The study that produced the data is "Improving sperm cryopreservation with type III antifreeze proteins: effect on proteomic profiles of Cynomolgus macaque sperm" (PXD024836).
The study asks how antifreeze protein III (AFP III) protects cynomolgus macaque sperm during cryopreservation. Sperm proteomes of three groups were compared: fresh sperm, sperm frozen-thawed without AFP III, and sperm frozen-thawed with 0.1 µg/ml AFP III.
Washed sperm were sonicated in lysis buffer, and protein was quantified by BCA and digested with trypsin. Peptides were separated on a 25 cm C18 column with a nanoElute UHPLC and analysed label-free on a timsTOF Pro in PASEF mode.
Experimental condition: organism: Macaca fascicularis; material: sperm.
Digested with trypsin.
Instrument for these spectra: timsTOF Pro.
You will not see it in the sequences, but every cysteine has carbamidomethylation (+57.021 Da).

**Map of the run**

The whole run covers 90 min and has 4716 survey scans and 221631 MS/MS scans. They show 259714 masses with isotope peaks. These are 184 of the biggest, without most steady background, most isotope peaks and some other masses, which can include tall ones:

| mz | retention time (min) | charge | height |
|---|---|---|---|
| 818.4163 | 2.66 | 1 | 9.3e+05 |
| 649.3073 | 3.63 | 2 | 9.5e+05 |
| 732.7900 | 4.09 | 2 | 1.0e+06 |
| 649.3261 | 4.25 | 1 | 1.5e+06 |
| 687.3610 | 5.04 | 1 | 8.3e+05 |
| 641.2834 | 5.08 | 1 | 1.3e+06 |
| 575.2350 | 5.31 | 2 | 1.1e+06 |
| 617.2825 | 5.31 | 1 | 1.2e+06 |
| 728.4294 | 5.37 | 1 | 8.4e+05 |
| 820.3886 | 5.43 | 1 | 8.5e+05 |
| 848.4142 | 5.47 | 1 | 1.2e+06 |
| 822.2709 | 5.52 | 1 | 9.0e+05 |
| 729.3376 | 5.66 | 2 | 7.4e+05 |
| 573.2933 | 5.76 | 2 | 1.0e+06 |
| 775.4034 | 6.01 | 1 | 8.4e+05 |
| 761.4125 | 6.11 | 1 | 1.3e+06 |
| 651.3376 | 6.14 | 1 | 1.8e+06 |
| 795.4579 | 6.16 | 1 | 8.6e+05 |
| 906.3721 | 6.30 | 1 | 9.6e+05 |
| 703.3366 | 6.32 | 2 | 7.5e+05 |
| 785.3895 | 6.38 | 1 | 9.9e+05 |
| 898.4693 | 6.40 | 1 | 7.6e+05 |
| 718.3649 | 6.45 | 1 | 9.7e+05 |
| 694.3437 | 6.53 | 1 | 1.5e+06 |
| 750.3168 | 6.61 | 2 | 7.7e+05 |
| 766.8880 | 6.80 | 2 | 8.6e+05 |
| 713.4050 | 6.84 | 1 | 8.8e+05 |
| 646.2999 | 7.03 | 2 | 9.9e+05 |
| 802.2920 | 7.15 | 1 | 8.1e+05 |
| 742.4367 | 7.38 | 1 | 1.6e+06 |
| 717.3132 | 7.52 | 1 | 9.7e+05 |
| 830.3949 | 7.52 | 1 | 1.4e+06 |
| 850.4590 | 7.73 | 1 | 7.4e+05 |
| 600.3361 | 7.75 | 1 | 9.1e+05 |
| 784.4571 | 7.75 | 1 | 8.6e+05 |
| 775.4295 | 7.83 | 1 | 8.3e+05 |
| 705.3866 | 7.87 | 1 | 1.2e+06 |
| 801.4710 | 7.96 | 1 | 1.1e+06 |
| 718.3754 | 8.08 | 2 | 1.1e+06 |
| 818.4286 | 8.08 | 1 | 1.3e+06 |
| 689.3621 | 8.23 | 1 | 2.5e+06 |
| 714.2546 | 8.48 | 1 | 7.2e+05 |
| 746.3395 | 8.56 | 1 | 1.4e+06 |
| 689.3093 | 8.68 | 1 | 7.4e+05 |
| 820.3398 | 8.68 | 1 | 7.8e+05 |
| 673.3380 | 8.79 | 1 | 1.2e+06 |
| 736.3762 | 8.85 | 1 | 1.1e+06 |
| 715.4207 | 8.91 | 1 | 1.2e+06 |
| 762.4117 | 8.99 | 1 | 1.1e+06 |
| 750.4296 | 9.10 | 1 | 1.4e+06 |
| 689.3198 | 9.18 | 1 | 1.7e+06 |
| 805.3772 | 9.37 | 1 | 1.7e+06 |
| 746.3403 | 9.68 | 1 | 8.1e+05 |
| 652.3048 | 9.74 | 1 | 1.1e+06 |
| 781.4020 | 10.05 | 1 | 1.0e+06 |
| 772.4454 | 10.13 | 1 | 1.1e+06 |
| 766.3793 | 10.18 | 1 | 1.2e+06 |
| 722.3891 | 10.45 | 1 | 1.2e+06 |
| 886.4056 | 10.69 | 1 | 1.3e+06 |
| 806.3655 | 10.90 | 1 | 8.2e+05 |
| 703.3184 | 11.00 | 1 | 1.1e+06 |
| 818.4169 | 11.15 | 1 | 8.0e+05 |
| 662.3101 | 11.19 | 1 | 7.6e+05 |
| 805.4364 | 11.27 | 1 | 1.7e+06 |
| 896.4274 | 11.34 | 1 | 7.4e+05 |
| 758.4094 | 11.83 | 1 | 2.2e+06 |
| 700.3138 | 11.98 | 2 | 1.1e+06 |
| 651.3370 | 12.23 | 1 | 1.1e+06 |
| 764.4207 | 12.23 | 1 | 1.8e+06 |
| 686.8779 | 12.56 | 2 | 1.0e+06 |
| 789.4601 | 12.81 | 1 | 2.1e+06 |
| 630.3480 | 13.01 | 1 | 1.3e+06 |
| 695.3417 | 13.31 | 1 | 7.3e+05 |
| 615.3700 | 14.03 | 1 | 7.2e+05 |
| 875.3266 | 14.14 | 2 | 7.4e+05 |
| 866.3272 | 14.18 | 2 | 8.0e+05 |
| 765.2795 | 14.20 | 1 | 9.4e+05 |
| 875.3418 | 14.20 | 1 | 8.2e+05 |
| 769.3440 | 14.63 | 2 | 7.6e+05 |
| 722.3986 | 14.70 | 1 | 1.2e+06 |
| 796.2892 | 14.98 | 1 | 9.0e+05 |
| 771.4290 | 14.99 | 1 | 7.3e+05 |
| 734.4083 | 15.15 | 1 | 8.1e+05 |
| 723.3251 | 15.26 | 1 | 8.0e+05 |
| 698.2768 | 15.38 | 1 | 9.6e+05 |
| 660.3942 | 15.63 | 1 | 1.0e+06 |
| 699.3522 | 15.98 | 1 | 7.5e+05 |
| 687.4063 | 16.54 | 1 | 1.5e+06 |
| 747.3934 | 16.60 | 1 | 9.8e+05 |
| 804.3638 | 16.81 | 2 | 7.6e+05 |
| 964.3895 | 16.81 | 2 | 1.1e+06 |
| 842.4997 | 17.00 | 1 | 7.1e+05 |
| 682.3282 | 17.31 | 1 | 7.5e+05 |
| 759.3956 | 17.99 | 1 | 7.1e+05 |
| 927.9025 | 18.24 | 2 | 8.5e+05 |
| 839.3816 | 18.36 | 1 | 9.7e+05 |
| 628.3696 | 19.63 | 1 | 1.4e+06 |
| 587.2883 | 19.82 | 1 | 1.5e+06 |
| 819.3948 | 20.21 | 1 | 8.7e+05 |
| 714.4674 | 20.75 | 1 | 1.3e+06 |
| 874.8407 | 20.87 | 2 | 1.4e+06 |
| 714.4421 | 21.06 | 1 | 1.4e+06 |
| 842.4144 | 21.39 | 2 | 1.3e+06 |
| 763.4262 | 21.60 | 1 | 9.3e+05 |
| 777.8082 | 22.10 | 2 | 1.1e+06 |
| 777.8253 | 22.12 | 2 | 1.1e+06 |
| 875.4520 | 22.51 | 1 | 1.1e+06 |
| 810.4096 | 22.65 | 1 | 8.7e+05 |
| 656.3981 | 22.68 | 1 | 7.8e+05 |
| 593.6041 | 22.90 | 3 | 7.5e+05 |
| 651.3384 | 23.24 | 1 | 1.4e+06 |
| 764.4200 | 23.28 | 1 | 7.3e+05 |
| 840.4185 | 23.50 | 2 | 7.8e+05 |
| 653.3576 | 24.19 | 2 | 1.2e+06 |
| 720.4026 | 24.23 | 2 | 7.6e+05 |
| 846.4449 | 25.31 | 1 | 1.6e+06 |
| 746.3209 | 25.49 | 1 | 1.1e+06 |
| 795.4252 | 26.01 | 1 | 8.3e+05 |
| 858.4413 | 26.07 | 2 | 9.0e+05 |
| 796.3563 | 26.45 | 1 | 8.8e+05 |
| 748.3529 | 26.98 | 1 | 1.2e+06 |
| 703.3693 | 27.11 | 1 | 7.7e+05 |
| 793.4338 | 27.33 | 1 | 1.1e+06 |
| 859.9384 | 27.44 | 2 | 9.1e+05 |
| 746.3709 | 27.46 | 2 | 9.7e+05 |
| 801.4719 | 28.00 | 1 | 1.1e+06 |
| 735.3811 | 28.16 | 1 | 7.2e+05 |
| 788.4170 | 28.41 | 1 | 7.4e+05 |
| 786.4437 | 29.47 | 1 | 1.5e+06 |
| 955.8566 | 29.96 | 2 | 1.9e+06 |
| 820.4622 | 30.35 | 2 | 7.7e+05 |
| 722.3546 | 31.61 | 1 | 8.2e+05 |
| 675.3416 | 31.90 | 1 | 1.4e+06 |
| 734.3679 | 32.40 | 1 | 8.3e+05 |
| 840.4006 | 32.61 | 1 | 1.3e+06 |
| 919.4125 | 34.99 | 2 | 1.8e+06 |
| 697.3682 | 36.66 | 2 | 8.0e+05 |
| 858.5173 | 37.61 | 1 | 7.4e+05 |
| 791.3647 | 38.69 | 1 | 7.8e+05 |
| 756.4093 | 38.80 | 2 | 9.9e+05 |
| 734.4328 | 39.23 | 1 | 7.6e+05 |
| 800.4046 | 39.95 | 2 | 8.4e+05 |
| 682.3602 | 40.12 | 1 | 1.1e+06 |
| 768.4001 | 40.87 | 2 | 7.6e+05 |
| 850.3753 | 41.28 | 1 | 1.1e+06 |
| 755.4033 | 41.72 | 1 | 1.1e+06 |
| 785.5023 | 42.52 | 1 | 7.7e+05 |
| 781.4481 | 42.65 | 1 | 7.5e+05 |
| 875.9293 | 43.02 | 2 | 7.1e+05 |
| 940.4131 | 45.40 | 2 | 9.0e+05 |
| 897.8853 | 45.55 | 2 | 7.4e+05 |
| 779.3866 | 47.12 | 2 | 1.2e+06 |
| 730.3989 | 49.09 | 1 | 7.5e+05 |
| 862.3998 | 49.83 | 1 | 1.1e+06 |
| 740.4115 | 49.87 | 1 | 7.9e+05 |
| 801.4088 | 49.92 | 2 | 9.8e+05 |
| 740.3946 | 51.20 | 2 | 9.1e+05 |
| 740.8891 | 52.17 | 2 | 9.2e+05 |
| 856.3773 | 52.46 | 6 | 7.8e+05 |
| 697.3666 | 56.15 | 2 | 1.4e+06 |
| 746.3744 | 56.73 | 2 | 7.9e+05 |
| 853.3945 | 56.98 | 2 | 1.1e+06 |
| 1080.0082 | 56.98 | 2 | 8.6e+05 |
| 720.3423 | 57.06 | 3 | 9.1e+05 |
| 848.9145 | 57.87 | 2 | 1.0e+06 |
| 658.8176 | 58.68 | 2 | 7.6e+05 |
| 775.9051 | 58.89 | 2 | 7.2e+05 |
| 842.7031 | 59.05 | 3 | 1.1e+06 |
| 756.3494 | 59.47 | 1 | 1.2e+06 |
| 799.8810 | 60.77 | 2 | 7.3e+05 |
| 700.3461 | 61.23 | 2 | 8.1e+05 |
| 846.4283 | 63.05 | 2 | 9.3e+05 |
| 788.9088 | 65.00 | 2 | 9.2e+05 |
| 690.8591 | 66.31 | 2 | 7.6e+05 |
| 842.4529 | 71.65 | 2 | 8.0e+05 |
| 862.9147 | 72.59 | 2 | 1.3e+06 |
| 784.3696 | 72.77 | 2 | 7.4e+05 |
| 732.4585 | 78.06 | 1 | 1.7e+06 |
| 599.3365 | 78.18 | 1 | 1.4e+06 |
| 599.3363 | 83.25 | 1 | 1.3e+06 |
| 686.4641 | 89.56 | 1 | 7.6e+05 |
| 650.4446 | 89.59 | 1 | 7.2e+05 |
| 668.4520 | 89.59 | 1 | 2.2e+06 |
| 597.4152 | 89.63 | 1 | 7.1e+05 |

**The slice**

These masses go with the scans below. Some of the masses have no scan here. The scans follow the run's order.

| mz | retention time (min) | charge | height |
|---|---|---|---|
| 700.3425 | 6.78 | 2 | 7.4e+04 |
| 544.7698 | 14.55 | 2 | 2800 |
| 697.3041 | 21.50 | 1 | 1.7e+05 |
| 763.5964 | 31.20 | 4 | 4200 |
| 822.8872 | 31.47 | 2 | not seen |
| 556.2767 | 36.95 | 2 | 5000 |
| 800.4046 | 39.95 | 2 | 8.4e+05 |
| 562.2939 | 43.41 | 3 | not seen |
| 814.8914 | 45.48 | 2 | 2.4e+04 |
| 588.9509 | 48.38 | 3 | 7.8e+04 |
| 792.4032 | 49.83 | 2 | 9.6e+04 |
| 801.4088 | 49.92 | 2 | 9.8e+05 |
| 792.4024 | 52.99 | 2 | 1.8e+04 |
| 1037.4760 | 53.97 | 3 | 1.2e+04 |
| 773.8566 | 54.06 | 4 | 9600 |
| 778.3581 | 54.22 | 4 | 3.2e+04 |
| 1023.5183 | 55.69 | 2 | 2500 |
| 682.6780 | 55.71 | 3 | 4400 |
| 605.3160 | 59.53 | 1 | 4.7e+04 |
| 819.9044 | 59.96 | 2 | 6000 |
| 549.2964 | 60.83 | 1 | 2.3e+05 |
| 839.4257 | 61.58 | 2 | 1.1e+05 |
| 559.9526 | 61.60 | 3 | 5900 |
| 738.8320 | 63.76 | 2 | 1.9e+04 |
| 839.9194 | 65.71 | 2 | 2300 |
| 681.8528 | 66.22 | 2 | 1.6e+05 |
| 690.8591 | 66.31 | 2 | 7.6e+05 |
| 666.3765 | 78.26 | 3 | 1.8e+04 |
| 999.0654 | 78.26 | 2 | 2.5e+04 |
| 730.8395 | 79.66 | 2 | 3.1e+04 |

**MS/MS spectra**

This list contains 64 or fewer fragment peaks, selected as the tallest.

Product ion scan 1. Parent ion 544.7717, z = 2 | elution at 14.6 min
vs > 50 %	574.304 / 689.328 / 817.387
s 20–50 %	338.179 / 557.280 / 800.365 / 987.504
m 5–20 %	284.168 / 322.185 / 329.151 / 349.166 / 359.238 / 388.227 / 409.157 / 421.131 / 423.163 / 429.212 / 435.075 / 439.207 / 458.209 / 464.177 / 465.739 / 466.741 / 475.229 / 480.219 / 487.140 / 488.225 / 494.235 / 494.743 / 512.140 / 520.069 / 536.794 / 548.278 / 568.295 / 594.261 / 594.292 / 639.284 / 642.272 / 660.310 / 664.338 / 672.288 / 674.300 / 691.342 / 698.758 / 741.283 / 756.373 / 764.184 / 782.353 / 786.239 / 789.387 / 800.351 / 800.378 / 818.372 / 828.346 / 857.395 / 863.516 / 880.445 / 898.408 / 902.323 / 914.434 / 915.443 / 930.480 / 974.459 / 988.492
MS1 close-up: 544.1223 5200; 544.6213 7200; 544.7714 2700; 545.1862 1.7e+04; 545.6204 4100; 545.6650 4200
Fragment ions: 338.179 (y2); 475.229 (y3); 574.304 (y4); 689.328 (y5); 817.387 (y6); 930.480 (y7); 465.739 (y7^2+); 987.504 (y8); 914.434 (b8); 458.209 (y3-NH3); 557.280 (y4-NH3); 800.365 (y6-NH3); 480.219 (int(QDVH))
What it could be:
- TGLQDVHYR - 99%

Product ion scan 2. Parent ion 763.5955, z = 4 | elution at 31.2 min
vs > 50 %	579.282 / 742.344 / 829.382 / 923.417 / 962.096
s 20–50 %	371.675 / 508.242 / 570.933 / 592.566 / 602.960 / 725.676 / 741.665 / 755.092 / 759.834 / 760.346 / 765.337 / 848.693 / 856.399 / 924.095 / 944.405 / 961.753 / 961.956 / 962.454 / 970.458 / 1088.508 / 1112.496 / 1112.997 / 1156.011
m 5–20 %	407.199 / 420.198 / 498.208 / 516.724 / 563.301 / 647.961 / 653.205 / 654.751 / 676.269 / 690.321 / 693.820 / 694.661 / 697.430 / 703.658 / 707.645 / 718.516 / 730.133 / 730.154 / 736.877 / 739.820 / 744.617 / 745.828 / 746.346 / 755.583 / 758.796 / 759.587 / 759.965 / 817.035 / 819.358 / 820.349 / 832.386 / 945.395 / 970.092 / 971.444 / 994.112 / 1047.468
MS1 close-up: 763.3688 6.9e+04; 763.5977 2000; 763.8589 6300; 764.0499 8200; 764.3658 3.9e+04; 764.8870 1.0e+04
Fragment ions: 407.199 (y3); 508.242 (y4); 579.282 (y5); 742.344 (y6); 371.675 (y6^2+); 829.382 (y7); 944.405 (y8); 961.956 (y17^2+); 1156.011 (y20^2+); 923.417 (y24^3+); 961.753 (y25^3+); 994.112 (y26^3+); 570.933 (b16^3+); 741.665 (b20^3+); 498.208 (int(SLCH)); 962.454 (y17^2+ isotope)
What it could be:
- APDPSLCHHNLRPTGGPNWDSYATTMR - 90%

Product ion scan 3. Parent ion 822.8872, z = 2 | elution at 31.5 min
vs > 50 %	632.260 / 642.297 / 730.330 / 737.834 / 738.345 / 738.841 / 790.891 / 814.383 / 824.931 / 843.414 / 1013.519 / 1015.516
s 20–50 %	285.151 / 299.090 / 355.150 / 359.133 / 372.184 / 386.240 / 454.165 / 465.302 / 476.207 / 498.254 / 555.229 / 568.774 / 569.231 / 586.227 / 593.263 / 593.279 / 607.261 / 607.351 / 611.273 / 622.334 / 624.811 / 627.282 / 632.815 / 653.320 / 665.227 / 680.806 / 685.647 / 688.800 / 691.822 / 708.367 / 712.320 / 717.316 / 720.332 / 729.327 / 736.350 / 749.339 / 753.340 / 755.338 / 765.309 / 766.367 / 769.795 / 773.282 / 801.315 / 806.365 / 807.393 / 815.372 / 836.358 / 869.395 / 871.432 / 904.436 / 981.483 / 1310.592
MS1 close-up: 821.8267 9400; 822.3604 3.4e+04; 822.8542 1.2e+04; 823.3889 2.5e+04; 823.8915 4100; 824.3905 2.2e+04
Fragment ions: 593.279 (y5); 730.330 (y6); 843.414 (y7); 1013.519 (y9); 680.806 (y12^2+); 737.834 (y13^2+); 285.151 (b3); 632.260 (b6); 712.320 (y6-H2O); 498.254 (y9-H2O^2+); 729.327 (y13-NH3^2+); 790.891 (precursor-CH4SO^2+); 814.383 (precursor-NH3^2+)
What it could be:
- AVNM(ox)AEGIIHDTETK - 80%
- anything else - 20%

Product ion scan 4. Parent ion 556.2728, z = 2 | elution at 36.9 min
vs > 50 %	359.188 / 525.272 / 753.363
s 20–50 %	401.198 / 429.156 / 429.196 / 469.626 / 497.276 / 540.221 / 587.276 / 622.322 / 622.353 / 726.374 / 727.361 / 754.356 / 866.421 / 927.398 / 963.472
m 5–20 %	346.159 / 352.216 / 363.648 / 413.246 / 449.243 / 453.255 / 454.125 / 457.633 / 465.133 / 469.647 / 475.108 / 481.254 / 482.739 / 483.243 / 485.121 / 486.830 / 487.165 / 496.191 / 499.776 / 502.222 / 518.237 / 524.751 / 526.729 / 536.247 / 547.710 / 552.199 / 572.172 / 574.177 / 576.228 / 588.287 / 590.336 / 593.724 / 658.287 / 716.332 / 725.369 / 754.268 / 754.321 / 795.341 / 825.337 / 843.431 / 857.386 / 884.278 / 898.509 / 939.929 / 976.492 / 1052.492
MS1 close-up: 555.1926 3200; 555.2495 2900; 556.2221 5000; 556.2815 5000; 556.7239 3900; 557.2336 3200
Fragment ions: -
What it could be: none found

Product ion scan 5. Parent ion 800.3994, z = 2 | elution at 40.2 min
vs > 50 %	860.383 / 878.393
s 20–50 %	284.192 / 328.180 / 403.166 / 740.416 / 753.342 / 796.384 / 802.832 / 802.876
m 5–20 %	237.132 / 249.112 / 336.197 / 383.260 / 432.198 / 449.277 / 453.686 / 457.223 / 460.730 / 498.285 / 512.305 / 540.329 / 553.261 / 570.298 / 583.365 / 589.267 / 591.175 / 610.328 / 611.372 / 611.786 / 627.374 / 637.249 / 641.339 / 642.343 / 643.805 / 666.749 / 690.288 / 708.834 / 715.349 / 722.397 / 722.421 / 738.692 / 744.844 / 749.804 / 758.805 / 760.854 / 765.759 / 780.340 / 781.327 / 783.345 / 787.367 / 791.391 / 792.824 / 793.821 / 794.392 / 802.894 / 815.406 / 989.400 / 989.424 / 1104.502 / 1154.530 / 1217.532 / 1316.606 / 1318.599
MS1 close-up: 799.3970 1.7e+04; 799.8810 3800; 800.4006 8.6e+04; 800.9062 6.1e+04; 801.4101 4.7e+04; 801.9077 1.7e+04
Fragment ions: 860.383 (y8); 989.424 (y9); 1217.532 (y11); 1316.606 (y12); 715.349 (y13^2+); 284.192 (b3); 383.260 (b4); 498.285 (b5); 611.372 (b6); 740.416 (b7); 796.384 (y8-CH4SO); 722.397 (b7-H2O); 791.391 (precursor-H2O^2+); 328.180 (int(LVD)); 457.223 (int(VDLE))
What it could be:
- AVLVDLEPGT(-h2o)M(ox)DSVR - 15%
- AVLVDLEPGTM(ox)DS(-h2o)VR - 10%
- AVLVDLEPGTM(ox)D(-h2o)SVR - 10%
- anything else - 65%

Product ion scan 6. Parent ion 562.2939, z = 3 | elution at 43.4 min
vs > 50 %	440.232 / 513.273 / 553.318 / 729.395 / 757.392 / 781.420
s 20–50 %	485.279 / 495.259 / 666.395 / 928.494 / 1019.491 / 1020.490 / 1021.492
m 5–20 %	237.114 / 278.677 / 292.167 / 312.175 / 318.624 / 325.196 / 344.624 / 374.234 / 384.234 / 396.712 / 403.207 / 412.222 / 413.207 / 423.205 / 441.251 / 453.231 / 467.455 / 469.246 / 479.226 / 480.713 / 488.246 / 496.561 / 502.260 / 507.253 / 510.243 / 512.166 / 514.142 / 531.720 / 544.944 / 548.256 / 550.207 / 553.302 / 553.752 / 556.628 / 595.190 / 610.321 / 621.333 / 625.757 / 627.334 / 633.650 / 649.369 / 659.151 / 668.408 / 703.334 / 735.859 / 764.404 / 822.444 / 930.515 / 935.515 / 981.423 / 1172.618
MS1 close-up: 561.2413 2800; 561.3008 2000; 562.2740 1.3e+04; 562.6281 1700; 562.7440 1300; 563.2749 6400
Fragment ions: 312.175 (y2); 440.232 (y3); 553.318 (y4); 666.395 (y5); 781.420 (y6); 928.494 (y7); 1172.618 (y9); 729.395 (y12^2+); 325.196 (b3); 412.222 (b4); 513.273 (b5); 610.321 (b6); 757.392 (b7); 1019.491 (b9); 510.243 (b9^2+); 423.205 (y3-NH3); 649.369 (y5-NH3); 764.404 (y6-NH3); 495.259 (b5-H2O); 384.234 (a4); 485.279 (a5); 556.628 (precursor-NH3^3+); 1020.490 (b9 isotope); 1021.492 (b9 2nd isotope)
What it could be:
- ARPSTPFFDLLQHR - 99%

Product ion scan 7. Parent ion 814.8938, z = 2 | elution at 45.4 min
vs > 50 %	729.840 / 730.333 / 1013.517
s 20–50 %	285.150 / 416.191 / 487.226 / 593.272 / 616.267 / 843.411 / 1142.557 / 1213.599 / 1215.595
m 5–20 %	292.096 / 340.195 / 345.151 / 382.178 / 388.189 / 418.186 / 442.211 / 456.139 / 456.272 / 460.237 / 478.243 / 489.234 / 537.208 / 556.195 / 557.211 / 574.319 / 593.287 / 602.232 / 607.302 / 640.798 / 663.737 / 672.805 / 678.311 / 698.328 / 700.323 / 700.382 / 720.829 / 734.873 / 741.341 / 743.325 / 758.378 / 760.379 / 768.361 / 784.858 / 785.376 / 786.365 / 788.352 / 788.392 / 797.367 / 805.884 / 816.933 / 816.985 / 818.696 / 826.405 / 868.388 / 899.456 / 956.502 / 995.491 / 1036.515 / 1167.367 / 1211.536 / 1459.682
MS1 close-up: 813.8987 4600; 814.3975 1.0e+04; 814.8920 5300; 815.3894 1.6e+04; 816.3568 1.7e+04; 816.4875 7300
Fragment ions: 478.243 (y4); 593.272 (y5); 730.333 (y6); 843.411 (y7); 956.502 (y8); 1013.517 (y9); 1142.557 (y10); 1213.599 (y11); 607.302 (y11^2+); 729.840 (y13^2+); 285.150 (b3); 416.191 (b4); 487.226 (b5); 616.267 (b6); 786.365 (b8); 899.456 (b9); 1036.515 (b10); 460.237 (y4-H2O); 720.829 (y13-H2O^2+); 768.361 (b8-H2O); 758.378 (a8); 805.884 (precursor-H2O^2+)
What it could be:
- AVNMAEGIIHDTETK - 99%

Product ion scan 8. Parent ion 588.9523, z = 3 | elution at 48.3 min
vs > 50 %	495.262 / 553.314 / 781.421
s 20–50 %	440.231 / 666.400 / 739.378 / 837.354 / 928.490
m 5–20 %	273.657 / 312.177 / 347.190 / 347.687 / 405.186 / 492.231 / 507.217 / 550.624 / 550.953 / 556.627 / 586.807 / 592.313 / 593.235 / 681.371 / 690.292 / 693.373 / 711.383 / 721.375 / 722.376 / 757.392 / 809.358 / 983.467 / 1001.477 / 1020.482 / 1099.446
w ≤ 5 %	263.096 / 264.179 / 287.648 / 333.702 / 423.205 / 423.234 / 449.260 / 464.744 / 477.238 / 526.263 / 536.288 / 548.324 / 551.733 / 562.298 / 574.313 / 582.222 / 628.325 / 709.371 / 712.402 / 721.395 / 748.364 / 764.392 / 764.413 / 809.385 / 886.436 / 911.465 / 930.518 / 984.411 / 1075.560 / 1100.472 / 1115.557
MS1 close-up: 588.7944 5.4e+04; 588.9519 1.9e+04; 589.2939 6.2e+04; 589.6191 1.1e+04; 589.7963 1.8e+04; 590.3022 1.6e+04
Against scan 6, the neutral mass is about 79.98 Da heavier. Recurring here: that scan's y2, y3, y4, y5, y6 and y7. Moved by the same mass: scan 6's b5 to 593.235, b6 to 690.292, b7 to 837.354, b9 to 1099.446.
Fragment ions: 312.177 (y2); 440.231 (y3); 553.314 (y4); 666.400 (y5); 333.702 (y5^2+); 781.421 (y6); 928.490 (y7); 464.744 (y7^2+); 1075.560 (y8); 586.807 (y9^2+); 593.235 (b5); 690.292 (b6); 837.354 (b7); 1099.446 (b9); 423.205 (y3-NH3); 536.288 (y4-NH3); 764.392 (y6-NH3); 911.465 (y7-NH3); 628.325 (y10-H3PO4^2+); 495.262 (b5-H3PO4); 592.313 (b6-H3PO4); 739.378 (b7-H3PO4); 1001.477 (b9-H3PO4); 809.358 (a7); 507.217 (int(PFFD))
What it could be:
- ARPST(ph)PFFDLLQHR - 75%
- ARPS(ph)TPFFDLLQHR - 25%

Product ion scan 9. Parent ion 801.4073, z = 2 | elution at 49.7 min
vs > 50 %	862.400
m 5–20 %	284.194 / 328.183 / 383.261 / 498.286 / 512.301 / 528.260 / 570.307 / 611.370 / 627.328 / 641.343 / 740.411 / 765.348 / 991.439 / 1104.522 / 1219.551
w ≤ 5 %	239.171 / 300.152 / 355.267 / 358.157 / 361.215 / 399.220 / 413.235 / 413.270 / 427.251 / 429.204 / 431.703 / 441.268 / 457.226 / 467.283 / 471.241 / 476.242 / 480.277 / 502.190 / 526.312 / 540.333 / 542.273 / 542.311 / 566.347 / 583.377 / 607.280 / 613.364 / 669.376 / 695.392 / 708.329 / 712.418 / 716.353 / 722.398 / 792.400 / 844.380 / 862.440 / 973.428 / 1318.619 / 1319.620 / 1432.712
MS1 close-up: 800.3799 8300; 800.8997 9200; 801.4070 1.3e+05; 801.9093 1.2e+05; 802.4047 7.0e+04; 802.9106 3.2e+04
Fragment ions: 361.215 (y3); 476.242 (y4); 607.280 (y5); 708.329 (y6); 765.348 (y7); 862.400 (y8); 431.703 (y8^2+); 991.439 (y9); 1104.522 (y10); 1219.551 (y11); 1318.619 (y12); 716.353 (y13^2+); 284.194 (b3); 383.261 (b4); 498.286 (b5); 611.370 (b6); 740.411 (b7); 973.428 (y9-H2O); 480.277 (b5-H2O); 722.398 (b7-H2O); 355.267 (a4); 583.377 (a6); 712.418 (a7); 792.400 (precursor-H2O^2+); 328.183 (int(LVD)); 358.157 (int(DLE)); 427.251 (int(VLVD)); 441.268 (int(LVDL)); 457.226 (int(VDLE)); 502.190 (int(PGTMD)); 1319.620 (y12 isotope)
What it could be:
- AVLVDLEPGTMDSVR - 99%

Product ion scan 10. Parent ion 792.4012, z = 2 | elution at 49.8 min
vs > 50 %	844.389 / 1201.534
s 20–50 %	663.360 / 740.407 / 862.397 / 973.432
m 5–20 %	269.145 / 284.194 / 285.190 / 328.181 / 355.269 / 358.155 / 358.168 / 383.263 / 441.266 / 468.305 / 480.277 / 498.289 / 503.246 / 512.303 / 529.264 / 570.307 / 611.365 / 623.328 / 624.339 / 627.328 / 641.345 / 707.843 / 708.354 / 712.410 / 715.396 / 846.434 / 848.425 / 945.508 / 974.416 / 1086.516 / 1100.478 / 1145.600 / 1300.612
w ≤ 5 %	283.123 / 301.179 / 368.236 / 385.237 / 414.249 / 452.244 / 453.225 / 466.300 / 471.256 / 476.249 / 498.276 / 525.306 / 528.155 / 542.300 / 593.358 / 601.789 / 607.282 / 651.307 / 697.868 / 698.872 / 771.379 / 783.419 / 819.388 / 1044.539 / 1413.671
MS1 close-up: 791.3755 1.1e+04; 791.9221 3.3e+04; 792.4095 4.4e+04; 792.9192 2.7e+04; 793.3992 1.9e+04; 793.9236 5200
Against scan 9, this peptide measures about 18.01 Da lighter. The peaks in common include scan 9's b3, b4, b5, b6, b7, y4 and y5. Shifted by that mass: scan 9's y8 to 844.389, y9 to 973.432, y10 to 1086.516, y11 to 1201.534, y12 to 1300.612.
Fragment ions: 476.249 (y4); 607.282 (y5); 844.389 (y8); 973.432 (y9); 1086.516 (y10); 1201.534 (y11); 1300.612 (y12); 284.194 (b3); 383.263 (b4); 498.289 (b5); 611.365 (b6); 740.407 (b7); 480.277 (b5-H2O); 593.358 (b6-H2O); 355.269 (a4); 328.181 (int(LVD)); 358.155 (int(DLE)); 441.266 (int(LVDL))
What it could be:
- AVLVDLEPGT(-h2o)MDSVR - 80%
- anything else - 20%

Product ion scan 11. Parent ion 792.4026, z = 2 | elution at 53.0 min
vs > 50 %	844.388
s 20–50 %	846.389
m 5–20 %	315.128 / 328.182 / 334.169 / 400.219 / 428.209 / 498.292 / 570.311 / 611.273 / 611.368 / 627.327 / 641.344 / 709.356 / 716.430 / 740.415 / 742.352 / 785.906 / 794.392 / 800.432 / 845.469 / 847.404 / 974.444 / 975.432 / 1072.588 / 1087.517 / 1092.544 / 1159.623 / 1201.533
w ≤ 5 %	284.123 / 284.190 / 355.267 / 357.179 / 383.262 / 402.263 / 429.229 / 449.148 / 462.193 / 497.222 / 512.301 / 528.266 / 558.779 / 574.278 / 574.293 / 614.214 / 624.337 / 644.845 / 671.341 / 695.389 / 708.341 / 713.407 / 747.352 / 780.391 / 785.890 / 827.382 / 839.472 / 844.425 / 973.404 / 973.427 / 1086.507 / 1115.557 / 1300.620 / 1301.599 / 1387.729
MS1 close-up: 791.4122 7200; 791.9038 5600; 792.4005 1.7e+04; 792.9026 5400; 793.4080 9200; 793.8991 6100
Fragment ions: 747.352 (y7); 844.388 (y8); 973.427 (y9); 1086.507 (y10); 1201.533 (y11); 1300.620 (y12); 284.190 (b3); 383.262 (b4); 498.292 (b5); 611.368 (b6); 740.415 (b7); 827.382 (y8-NH3); 355.267 (a4); 284.123 (int(EPG)); 328.182 (int(LVD))
What it could be:
- AVLVDLEPGT(-h2o)MDSVR - 15%
- AVLVDLEPGTMDS(-h2o)VR - 10%
- AVLVDLEPGTMD(-h2o)SVR - 10%
- anything else - 65%

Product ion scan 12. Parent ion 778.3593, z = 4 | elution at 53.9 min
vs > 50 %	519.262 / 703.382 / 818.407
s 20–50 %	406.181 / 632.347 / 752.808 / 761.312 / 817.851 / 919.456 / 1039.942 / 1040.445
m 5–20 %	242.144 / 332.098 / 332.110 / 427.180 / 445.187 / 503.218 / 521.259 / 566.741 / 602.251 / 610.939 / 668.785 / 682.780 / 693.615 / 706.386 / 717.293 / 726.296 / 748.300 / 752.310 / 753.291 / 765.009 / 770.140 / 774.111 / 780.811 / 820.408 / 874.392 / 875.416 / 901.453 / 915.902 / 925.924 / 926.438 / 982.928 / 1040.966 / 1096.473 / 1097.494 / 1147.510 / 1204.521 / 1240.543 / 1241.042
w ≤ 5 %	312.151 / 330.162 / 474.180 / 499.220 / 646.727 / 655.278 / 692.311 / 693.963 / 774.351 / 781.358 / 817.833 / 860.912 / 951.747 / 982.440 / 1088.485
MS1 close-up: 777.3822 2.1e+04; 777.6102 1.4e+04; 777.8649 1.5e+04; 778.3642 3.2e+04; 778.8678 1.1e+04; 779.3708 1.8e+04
Fragment ions: 406.181 (y3); 519.262 (y4); 632.347 (y5); 703.382 (y6); 818.407 (y7); 919.456 (y8); 242.144 (b2); 566.741 (b9^2+); 761.312 (b13^2+); 817.851 (b14^2+); 874.392 (b15^2+); 982.440 (b17^2+); 1039.942 (b18^2+); 1096.473 (b19^2+); 765.009 (b20^3+); 1204.521 (b21^2+); 901.453 (y8-H2O); 752.310 (b13-H2O^2+); 915.902 (b16-H2O^2+); 312.151 (int(ITD-H2O)); 330.162 (int(ITD)); 445.187 (int(ITDD)); 752.808 (b13-H2O^2+ isotope); 1040.445 (b18^2+ isotope)
What it could be:
- LQENNHCHVACSALITDDLTDAIICAR - 90%

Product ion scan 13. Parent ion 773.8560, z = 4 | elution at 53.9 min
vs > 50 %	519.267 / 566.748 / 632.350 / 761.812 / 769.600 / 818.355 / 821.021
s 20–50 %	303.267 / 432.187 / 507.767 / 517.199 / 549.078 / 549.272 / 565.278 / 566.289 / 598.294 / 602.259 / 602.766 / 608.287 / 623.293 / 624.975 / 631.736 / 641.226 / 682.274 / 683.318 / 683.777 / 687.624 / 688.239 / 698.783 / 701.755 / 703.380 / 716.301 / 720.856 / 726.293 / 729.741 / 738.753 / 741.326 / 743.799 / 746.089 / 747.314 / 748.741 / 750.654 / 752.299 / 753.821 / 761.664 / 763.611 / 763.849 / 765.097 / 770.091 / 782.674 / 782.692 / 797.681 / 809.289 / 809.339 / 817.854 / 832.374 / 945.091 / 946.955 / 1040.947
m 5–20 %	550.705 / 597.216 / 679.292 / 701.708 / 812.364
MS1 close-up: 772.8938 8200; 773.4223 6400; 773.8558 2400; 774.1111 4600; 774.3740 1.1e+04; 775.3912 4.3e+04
Fragment ions: 519.267 (y4); 632.350 (y5); 703.380 (y6); 507.767 (y9^2+); 565.278 (y10^2+); 517.199 (b8^2+); 566.748 (b9^2+); 602.259 (b10^2+); 682.274 (b11^2+); 817.854 (b14^2+); 821.021 (b22^3+); 720.856 (y13-H2O^2+); 752.299 (b13-H2O^2+); 809.339 (b14-NH3^2+); 769.600 (precursor-NH3^4+); 432.187 (int(CSAL))
What it could be:
- LQENNHCHVACSALITDDLT(-h2o)DAIICAR - 10%
- LQENNHCHVACSALITDDLTD(-h2o)AIICAR - 5%
- LQENNHCHVACS(-h2o)ALITDDLTDAIICAR - 5%
- LQENNHCHVACSALIT(-h2o)DDLTDAIICAR - 5%
- anything else - 75%

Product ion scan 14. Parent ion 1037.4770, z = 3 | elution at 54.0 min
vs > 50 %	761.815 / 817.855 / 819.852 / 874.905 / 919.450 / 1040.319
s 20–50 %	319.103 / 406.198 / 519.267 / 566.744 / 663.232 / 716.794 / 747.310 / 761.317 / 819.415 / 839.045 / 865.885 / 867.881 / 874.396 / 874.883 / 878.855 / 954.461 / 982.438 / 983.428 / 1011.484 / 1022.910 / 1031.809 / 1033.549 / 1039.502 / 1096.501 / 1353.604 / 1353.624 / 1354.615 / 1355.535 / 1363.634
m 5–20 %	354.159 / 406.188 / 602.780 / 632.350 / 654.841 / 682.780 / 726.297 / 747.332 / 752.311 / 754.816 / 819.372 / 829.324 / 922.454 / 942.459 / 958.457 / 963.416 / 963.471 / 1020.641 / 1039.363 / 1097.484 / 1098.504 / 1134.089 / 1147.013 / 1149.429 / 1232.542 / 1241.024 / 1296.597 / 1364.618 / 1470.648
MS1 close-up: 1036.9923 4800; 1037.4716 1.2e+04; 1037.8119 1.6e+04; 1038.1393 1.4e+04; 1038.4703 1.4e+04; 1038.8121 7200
Same neutral mass as scan 12, at another charge and at about the same time. Recurring here: scan 12's b13^2+, b14^2+, b15^2+, b17^2+, y3, y4, y5 and y8.
Fragment ions: 406.188 (y3); 519.267 (y4); 632.350 (y5); 919.450 (y8); 1363.634 (y12); 954.461 (y17^2+); 1039.502 (y19^2+); 566.744 (b9^2+); 761.317 (b13^2+); 817.855 (b14^2+); 874.396 (b15^2+); 982.438 (b17^2+); 1096.501 (b19^2+); 1147.013 (b20^2+); 1296.597 (b23^2+); 354.159 (b3-NH3); 716.794 (b12-H2O^2+); 752.311 (b13-H2O^2+); 865.885 (b15-NH3^2+); 1031.809 (precursor-NH3^3+); 319.103 (int(ACS)); 761.815 (b13^2+ isotope); 874.905 (b15^2+ isotope)
What it could be:
- LQENNHCHVACSALITDDLTDAIICAR - 90%

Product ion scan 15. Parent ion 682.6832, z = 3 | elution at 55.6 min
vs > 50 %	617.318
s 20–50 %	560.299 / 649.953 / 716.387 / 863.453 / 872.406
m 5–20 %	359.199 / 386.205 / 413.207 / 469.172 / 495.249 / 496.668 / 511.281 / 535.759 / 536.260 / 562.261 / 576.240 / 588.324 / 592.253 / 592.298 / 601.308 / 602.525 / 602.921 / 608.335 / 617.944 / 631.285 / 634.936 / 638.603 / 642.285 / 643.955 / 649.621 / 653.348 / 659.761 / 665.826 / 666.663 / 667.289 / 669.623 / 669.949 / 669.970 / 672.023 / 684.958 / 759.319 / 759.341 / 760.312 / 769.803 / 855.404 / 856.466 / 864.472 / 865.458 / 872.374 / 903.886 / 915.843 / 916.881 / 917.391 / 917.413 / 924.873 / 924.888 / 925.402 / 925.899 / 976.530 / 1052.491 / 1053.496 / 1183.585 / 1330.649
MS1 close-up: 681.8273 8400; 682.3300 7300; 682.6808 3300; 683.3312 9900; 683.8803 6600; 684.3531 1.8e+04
Fragment ions: 560.299 (y6); 617.318 (y7); 716.387 (y8); 863.453 (y9); 976.530 (y10); 759.319 (b6); 872.406 (b7); 535.759 (b9^2+); 1183.585 (b10); 592.298 (b10^2+); 1330.649 (b11); 665.826 (b11^2+); 1052.491 (b9-H2O); 1053.496 (b9-H2O isotope)
What it could be:
- TYLDHEIPTLFVGPTGTGK - 90%

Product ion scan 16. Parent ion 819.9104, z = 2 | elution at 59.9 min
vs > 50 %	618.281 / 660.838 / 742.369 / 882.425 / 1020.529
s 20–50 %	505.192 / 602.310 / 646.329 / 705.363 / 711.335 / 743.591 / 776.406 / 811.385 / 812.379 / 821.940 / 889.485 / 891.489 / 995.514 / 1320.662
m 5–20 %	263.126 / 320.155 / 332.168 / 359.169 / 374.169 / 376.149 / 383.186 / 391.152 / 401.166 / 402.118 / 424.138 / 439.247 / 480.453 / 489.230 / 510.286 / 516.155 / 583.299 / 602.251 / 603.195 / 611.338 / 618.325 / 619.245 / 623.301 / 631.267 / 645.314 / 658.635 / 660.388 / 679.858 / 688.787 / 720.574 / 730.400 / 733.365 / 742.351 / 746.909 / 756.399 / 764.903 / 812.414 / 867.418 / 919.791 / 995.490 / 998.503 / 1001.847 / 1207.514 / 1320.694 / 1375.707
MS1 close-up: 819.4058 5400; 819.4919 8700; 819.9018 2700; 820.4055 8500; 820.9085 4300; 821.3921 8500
Fragment ions: 705.363 (y7); 776.406 (y8); 889.485 (y9); 1020.529 (y10); 1375.707 (y13); 391.152 (b3); 618.281 (b5)
What it could be:
- DFQNLMLASGELTAK picked at isotope +1 - 85%
- anything else - 15%

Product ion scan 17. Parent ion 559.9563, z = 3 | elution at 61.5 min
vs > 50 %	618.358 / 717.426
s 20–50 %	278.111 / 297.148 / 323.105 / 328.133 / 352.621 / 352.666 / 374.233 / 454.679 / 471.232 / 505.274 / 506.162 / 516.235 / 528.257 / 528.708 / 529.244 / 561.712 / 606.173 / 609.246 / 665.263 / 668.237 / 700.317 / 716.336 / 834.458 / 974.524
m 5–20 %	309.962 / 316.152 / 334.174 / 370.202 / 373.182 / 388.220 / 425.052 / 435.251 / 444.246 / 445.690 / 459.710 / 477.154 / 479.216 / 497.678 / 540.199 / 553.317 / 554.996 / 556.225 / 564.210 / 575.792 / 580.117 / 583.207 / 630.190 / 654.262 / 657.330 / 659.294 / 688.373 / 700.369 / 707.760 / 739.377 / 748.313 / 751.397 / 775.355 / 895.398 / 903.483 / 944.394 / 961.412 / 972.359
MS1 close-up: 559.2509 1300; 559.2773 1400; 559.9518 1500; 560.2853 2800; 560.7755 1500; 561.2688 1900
Fragment ions: 374.233 (y4); 505.274 (y5); 618.358 (y6); 717.426 (y7); 903.483 (y9); 974.524 (y10); 775.355 (b7); 961.412 (b9); 471.232 (b4-H2O); 944.394 (b9-NH3)
What it could be:
- NFINTNAADVIMGVAK - 90%

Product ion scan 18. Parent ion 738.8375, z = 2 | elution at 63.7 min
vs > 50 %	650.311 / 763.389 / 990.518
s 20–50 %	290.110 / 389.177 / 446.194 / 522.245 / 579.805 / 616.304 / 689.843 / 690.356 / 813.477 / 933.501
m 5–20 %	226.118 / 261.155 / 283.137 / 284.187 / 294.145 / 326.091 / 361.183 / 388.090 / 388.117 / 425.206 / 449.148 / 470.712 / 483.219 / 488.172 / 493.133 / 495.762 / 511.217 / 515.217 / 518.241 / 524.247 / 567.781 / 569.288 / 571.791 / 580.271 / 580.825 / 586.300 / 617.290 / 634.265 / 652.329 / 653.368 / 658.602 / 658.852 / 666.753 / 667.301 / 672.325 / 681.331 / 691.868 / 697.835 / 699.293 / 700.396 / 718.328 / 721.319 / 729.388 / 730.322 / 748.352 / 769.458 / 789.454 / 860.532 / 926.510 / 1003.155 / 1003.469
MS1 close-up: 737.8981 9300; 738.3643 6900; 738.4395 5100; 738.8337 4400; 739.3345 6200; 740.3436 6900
Fragment ions: 294.145 (y2); 522.245 (y4); 650.311 (y5); 763.389 (y6); 933.501 (y8); 990.518 (y9); 495.762 (y9^2+); 388.090 (b3); 579.805 (y11-H3PO4^2+); 290.110 (b3-H3PO4); 389.177 (b4-H3PO4); 446.194 (b5-H3PO4); 616.304 (b7-H3PO4); 729.388 (b8-H3PO4); 689.843 (precursor-H3PO4^2+); 730.322 (precursor-NH3^2+)
What it could be:
- GYS(ph)VGGLLQEVM(ox)K - 98%

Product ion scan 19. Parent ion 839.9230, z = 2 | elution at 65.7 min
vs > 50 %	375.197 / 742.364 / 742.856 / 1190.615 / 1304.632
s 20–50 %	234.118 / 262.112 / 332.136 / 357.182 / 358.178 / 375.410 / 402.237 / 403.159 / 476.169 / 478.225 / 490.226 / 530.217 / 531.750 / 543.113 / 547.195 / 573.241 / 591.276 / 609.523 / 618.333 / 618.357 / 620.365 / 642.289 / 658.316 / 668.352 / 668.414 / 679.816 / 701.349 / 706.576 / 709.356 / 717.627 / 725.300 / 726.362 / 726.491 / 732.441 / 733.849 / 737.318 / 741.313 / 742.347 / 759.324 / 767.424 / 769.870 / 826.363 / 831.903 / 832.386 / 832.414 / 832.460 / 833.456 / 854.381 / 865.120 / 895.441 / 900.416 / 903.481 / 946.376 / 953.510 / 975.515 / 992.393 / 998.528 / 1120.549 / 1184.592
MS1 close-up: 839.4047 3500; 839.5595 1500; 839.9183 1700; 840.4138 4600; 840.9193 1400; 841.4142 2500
Fragment ions: 618.357 (y6); 832.460 (y8); 903.481 (y9); 1304.632 (y13); 709.356 (y14^2+); 262.112 (b2); 375.197 (b3); 490.226 (b4); 591.276 (b5); 357.182 (b3-H2O); 358.178 (b3-NH3); 759.324 (b7-NH3); 234.118 (a2)
What it could be:
- NFIN(deam)TNAADVIMGVAK - 65%
- anything else - 35%

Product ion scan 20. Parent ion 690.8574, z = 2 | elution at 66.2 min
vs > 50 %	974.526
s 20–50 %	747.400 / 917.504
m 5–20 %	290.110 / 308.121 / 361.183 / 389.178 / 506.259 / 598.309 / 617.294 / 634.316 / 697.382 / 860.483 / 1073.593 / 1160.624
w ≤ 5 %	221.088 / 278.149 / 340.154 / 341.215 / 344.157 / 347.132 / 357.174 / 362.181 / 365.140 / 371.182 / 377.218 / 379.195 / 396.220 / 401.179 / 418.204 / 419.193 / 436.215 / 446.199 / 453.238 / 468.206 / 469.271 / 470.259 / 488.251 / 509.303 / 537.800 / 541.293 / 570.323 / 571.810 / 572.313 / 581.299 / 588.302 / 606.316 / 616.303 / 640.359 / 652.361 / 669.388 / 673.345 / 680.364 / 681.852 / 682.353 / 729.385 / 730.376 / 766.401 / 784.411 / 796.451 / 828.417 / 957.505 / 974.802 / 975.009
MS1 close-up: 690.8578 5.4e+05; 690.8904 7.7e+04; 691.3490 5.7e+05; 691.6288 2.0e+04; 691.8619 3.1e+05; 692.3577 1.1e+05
Fragment ions: 278.149 (y2); 377.218 (y3); 506.259 (y4); 860.483 (y7); 917.504 (y8); 974.526 (y9); 1073.593 (y10); 1160.624 (y11); 221.088 (b2); 308.121 (b3); 634.316 (b7); 747.400 (b8); 488.251 (y4-H2O); 617.294 (y5-NH3); 730.376 (y6-NH3); 957.505 (y9-NH3); 571.810 (y11-H2O^2+); 290.110 (b3-H2O); 389.178 (b4-H2O); 446.199 (b5-H2O); 616.303 (b7-H2O); 729.385 (b8-H2O); 606.316 (a7); 681.852 (precursor-H2O^2+); 341.215 (int(GGLL)); 357.174 (int(QEV)); 470.259 (int(LQEV)); 572.313 (y11-H2O^2+ isotope); 682.353 (precursor-H2O^2+ isotope)
What it could be:
- GYSVGGLLQEVMK - 99%

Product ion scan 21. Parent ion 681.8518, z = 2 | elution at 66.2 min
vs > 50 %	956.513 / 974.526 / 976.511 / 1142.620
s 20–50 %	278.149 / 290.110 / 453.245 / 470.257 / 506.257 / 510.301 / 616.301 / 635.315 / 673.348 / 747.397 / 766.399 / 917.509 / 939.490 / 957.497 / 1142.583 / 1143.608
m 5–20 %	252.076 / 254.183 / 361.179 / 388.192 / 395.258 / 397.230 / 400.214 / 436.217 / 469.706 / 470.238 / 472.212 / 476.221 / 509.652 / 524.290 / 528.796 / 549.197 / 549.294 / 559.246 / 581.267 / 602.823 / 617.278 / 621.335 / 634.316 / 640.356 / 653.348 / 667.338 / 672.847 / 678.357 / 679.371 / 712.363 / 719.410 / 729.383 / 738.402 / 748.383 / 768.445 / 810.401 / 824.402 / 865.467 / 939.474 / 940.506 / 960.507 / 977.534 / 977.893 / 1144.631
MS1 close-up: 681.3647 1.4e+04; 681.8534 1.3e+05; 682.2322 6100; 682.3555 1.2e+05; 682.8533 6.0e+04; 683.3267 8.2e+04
Against scan 20, this peptide measures about 18.01 Da lighter. Recurring here: scan 20's y2, y4, y8 and y9. Moved by the same mass: that scan's b3 to 290.110, b7 to 616.301, b8 to 729.383, y11 to 1142.620.
Fragment ions: 278.149 (y2); 506.257 (y4); 634.316 (y5); 747.397 (y6); 917.509 (y8); 974.526 (y9); 1142.620 (y11); 653.348 (y12^2+); 290.110 (b3); 616.301 (b7); 729.383 (b8); 956.513 (y9-H2O); 957.497 (y9-NH3); 672.847 (precursor-H2O^2+); 470.257 (int(LQEV)); 673.348 (precursor-H2O^2+ isotope)
What it could be:
- GYS(-h2o)VGGLLQEVMK - 85%
- anything else - 15%

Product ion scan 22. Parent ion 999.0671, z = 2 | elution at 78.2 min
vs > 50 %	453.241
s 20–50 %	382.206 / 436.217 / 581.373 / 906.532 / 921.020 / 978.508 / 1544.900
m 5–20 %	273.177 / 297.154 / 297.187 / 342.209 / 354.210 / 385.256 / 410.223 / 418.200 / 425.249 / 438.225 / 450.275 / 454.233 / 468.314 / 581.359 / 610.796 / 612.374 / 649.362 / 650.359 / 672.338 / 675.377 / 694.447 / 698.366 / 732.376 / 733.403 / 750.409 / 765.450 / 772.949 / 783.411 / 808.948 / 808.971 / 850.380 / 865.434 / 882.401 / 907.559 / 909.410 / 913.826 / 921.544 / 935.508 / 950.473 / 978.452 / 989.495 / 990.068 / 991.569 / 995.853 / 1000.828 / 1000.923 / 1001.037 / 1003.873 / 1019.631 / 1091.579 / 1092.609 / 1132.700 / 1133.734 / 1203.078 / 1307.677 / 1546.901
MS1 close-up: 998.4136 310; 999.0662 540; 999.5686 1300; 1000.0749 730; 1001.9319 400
Fragment ions: 385.256 (y3); 581.373 (y5); 694.447 (y6); 906.532 (y8); 1132.700 (y10); 1544.900 (y14); 772.949 (y14^2+); 921.020 (y17^2+); 382.206 (b4); 453.241 (b5); 649.362 (b7); 750.409 (b8); 865.434 (b9); 978.508 (b10); 436.217 (b5-NH3); 354.210 (a4); 425.249 (a5); 990.068 (precursor-H2O^2+); 297.154 (int(PQA))
What it could be:
- VGPQAPVTDLLPDLPVIPR - 99%

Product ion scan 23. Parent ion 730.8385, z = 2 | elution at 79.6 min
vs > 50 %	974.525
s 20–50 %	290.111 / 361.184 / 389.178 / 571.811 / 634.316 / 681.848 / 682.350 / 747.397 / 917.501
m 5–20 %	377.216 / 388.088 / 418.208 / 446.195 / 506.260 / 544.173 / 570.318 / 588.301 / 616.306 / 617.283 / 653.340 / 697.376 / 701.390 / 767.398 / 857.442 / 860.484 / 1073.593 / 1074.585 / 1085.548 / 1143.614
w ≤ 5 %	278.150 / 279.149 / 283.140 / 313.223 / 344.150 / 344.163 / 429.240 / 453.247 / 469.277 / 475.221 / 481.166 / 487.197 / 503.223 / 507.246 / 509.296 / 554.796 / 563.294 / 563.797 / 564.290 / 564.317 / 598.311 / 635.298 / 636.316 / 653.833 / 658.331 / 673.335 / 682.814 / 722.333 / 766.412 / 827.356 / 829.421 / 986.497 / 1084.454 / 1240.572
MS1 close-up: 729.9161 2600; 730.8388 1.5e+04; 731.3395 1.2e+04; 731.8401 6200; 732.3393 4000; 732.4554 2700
Against scan 18, this peptide measures about 16.00 Da lighter. Recurring here: that scan's b3. Shifted by that mass: that scan's y2 to 278.150, y4 to 506.260, y5 to 634.316, y6 to 747.397, y8 to 917.501.
Fragment ions: 278.150 (y2); 377.216 (y3); 506.260 (y4); 634.316 (y5); 747.397 (y6); 860.484 (y7); 917.501 (y8); 974.525 (y9); 1073.593 (y10); 1240.572 (y11); 388.088 (b3); 544.173 (b5); 827.356 (b8); 1084.454 (b10); 617.283 (y5-NH3); 571.811 (y11-H3PO4^2+); 653.340 (y12-H3PO4^2+); 290.111 (b3-H3PO4); 389.178 (b4-H3PO4); 446.195 (b5-H3PO4); 503.223 (b6-H3PO4); 616.306 (b7-H3PO4); 857.442 (b9-H3PO4); 986.497 (b10-H3PO4); 1085.548 (b11-H3PO4); 681.848 (precursor-H3PO4^2+); 722.333 (precursor-NH3^2+); 682.350 (precursor-H3PO4^2+ isotope)
What it could be:
- GYS(ph)VGGLLQEVMK - 99%

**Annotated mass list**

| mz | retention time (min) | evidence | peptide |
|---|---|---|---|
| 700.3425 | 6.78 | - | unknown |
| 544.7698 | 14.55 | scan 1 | TGLQDVHYR |
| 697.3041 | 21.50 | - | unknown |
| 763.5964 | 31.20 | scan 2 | APDPSLCHHNLRPTGGPNWDSYATTMR |
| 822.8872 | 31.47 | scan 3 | AVNM(ox)AEGIIHDTETK (uncertain) |
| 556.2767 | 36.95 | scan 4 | unknown |
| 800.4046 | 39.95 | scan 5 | AVLVDLEPGT(-h2o)M(ox)DSVR (only a guess) |
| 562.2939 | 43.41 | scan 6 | ARPSTPFFDLLQHR |
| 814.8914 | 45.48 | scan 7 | AVNMAEGIIHDTETK |
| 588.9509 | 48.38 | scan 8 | ARPST(ph)PFFDLLQHR (site uncertain) |
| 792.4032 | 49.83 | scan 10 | AVLVDLEPGT(-h2o)MDSVR (uncertain) |
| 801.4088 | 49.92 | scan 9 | AVLVDLEPGTMDSVR |
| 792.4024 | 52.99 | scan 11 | AVLVDLEPGT(-h2o)MDSVR (only a guess) |
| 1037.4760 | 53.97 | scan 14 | LQENNHCHVACSALITDDLTDAIICAR |
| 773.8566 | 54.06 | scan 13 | LQENNHCHVACSALITDDLT(-h2o)DAIICAR (only a guess) |
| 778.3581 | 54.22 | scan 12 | LQENNHCHVACSALITDDLTDAIICAR |
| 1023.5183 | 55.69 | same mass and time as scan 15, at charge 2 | TYLDHEIPTLFVGPTGTGK |
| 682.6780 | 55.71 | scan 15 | TYLDHEIPTLFVGPTGTGK |
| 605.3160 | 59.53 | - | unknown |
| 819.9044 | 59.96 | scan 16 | DFQNLMLASGELTAK picked at isotope +1 |
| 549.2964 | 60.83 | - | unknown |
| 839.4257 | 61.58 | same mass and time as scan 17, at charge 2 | NFINTNAADVIMGVAK |
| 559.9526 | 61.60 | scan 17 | NFINTNAADVIMGVAK |
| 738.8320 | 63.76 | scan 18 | GYS(ph)VGGLLQEVM(ox)K |
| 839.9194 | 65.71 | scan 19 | NFIN(deam)TNAADVIMGVAK (uncertain) |
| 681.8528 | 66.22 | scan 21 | GYS(-h2o)VGGLLQEVMK |
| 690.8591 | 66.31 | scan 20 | GYSVGGLLQEVMK |
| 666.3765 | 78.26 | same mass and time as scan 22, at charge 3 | VGPQAPVTDLLPDLPVIPR |
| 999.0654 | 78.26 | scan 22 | VGPQAPVTDLLPDLPVIPR |
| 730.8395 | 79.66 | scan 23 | GYS(ph)VGGLLQEVMK |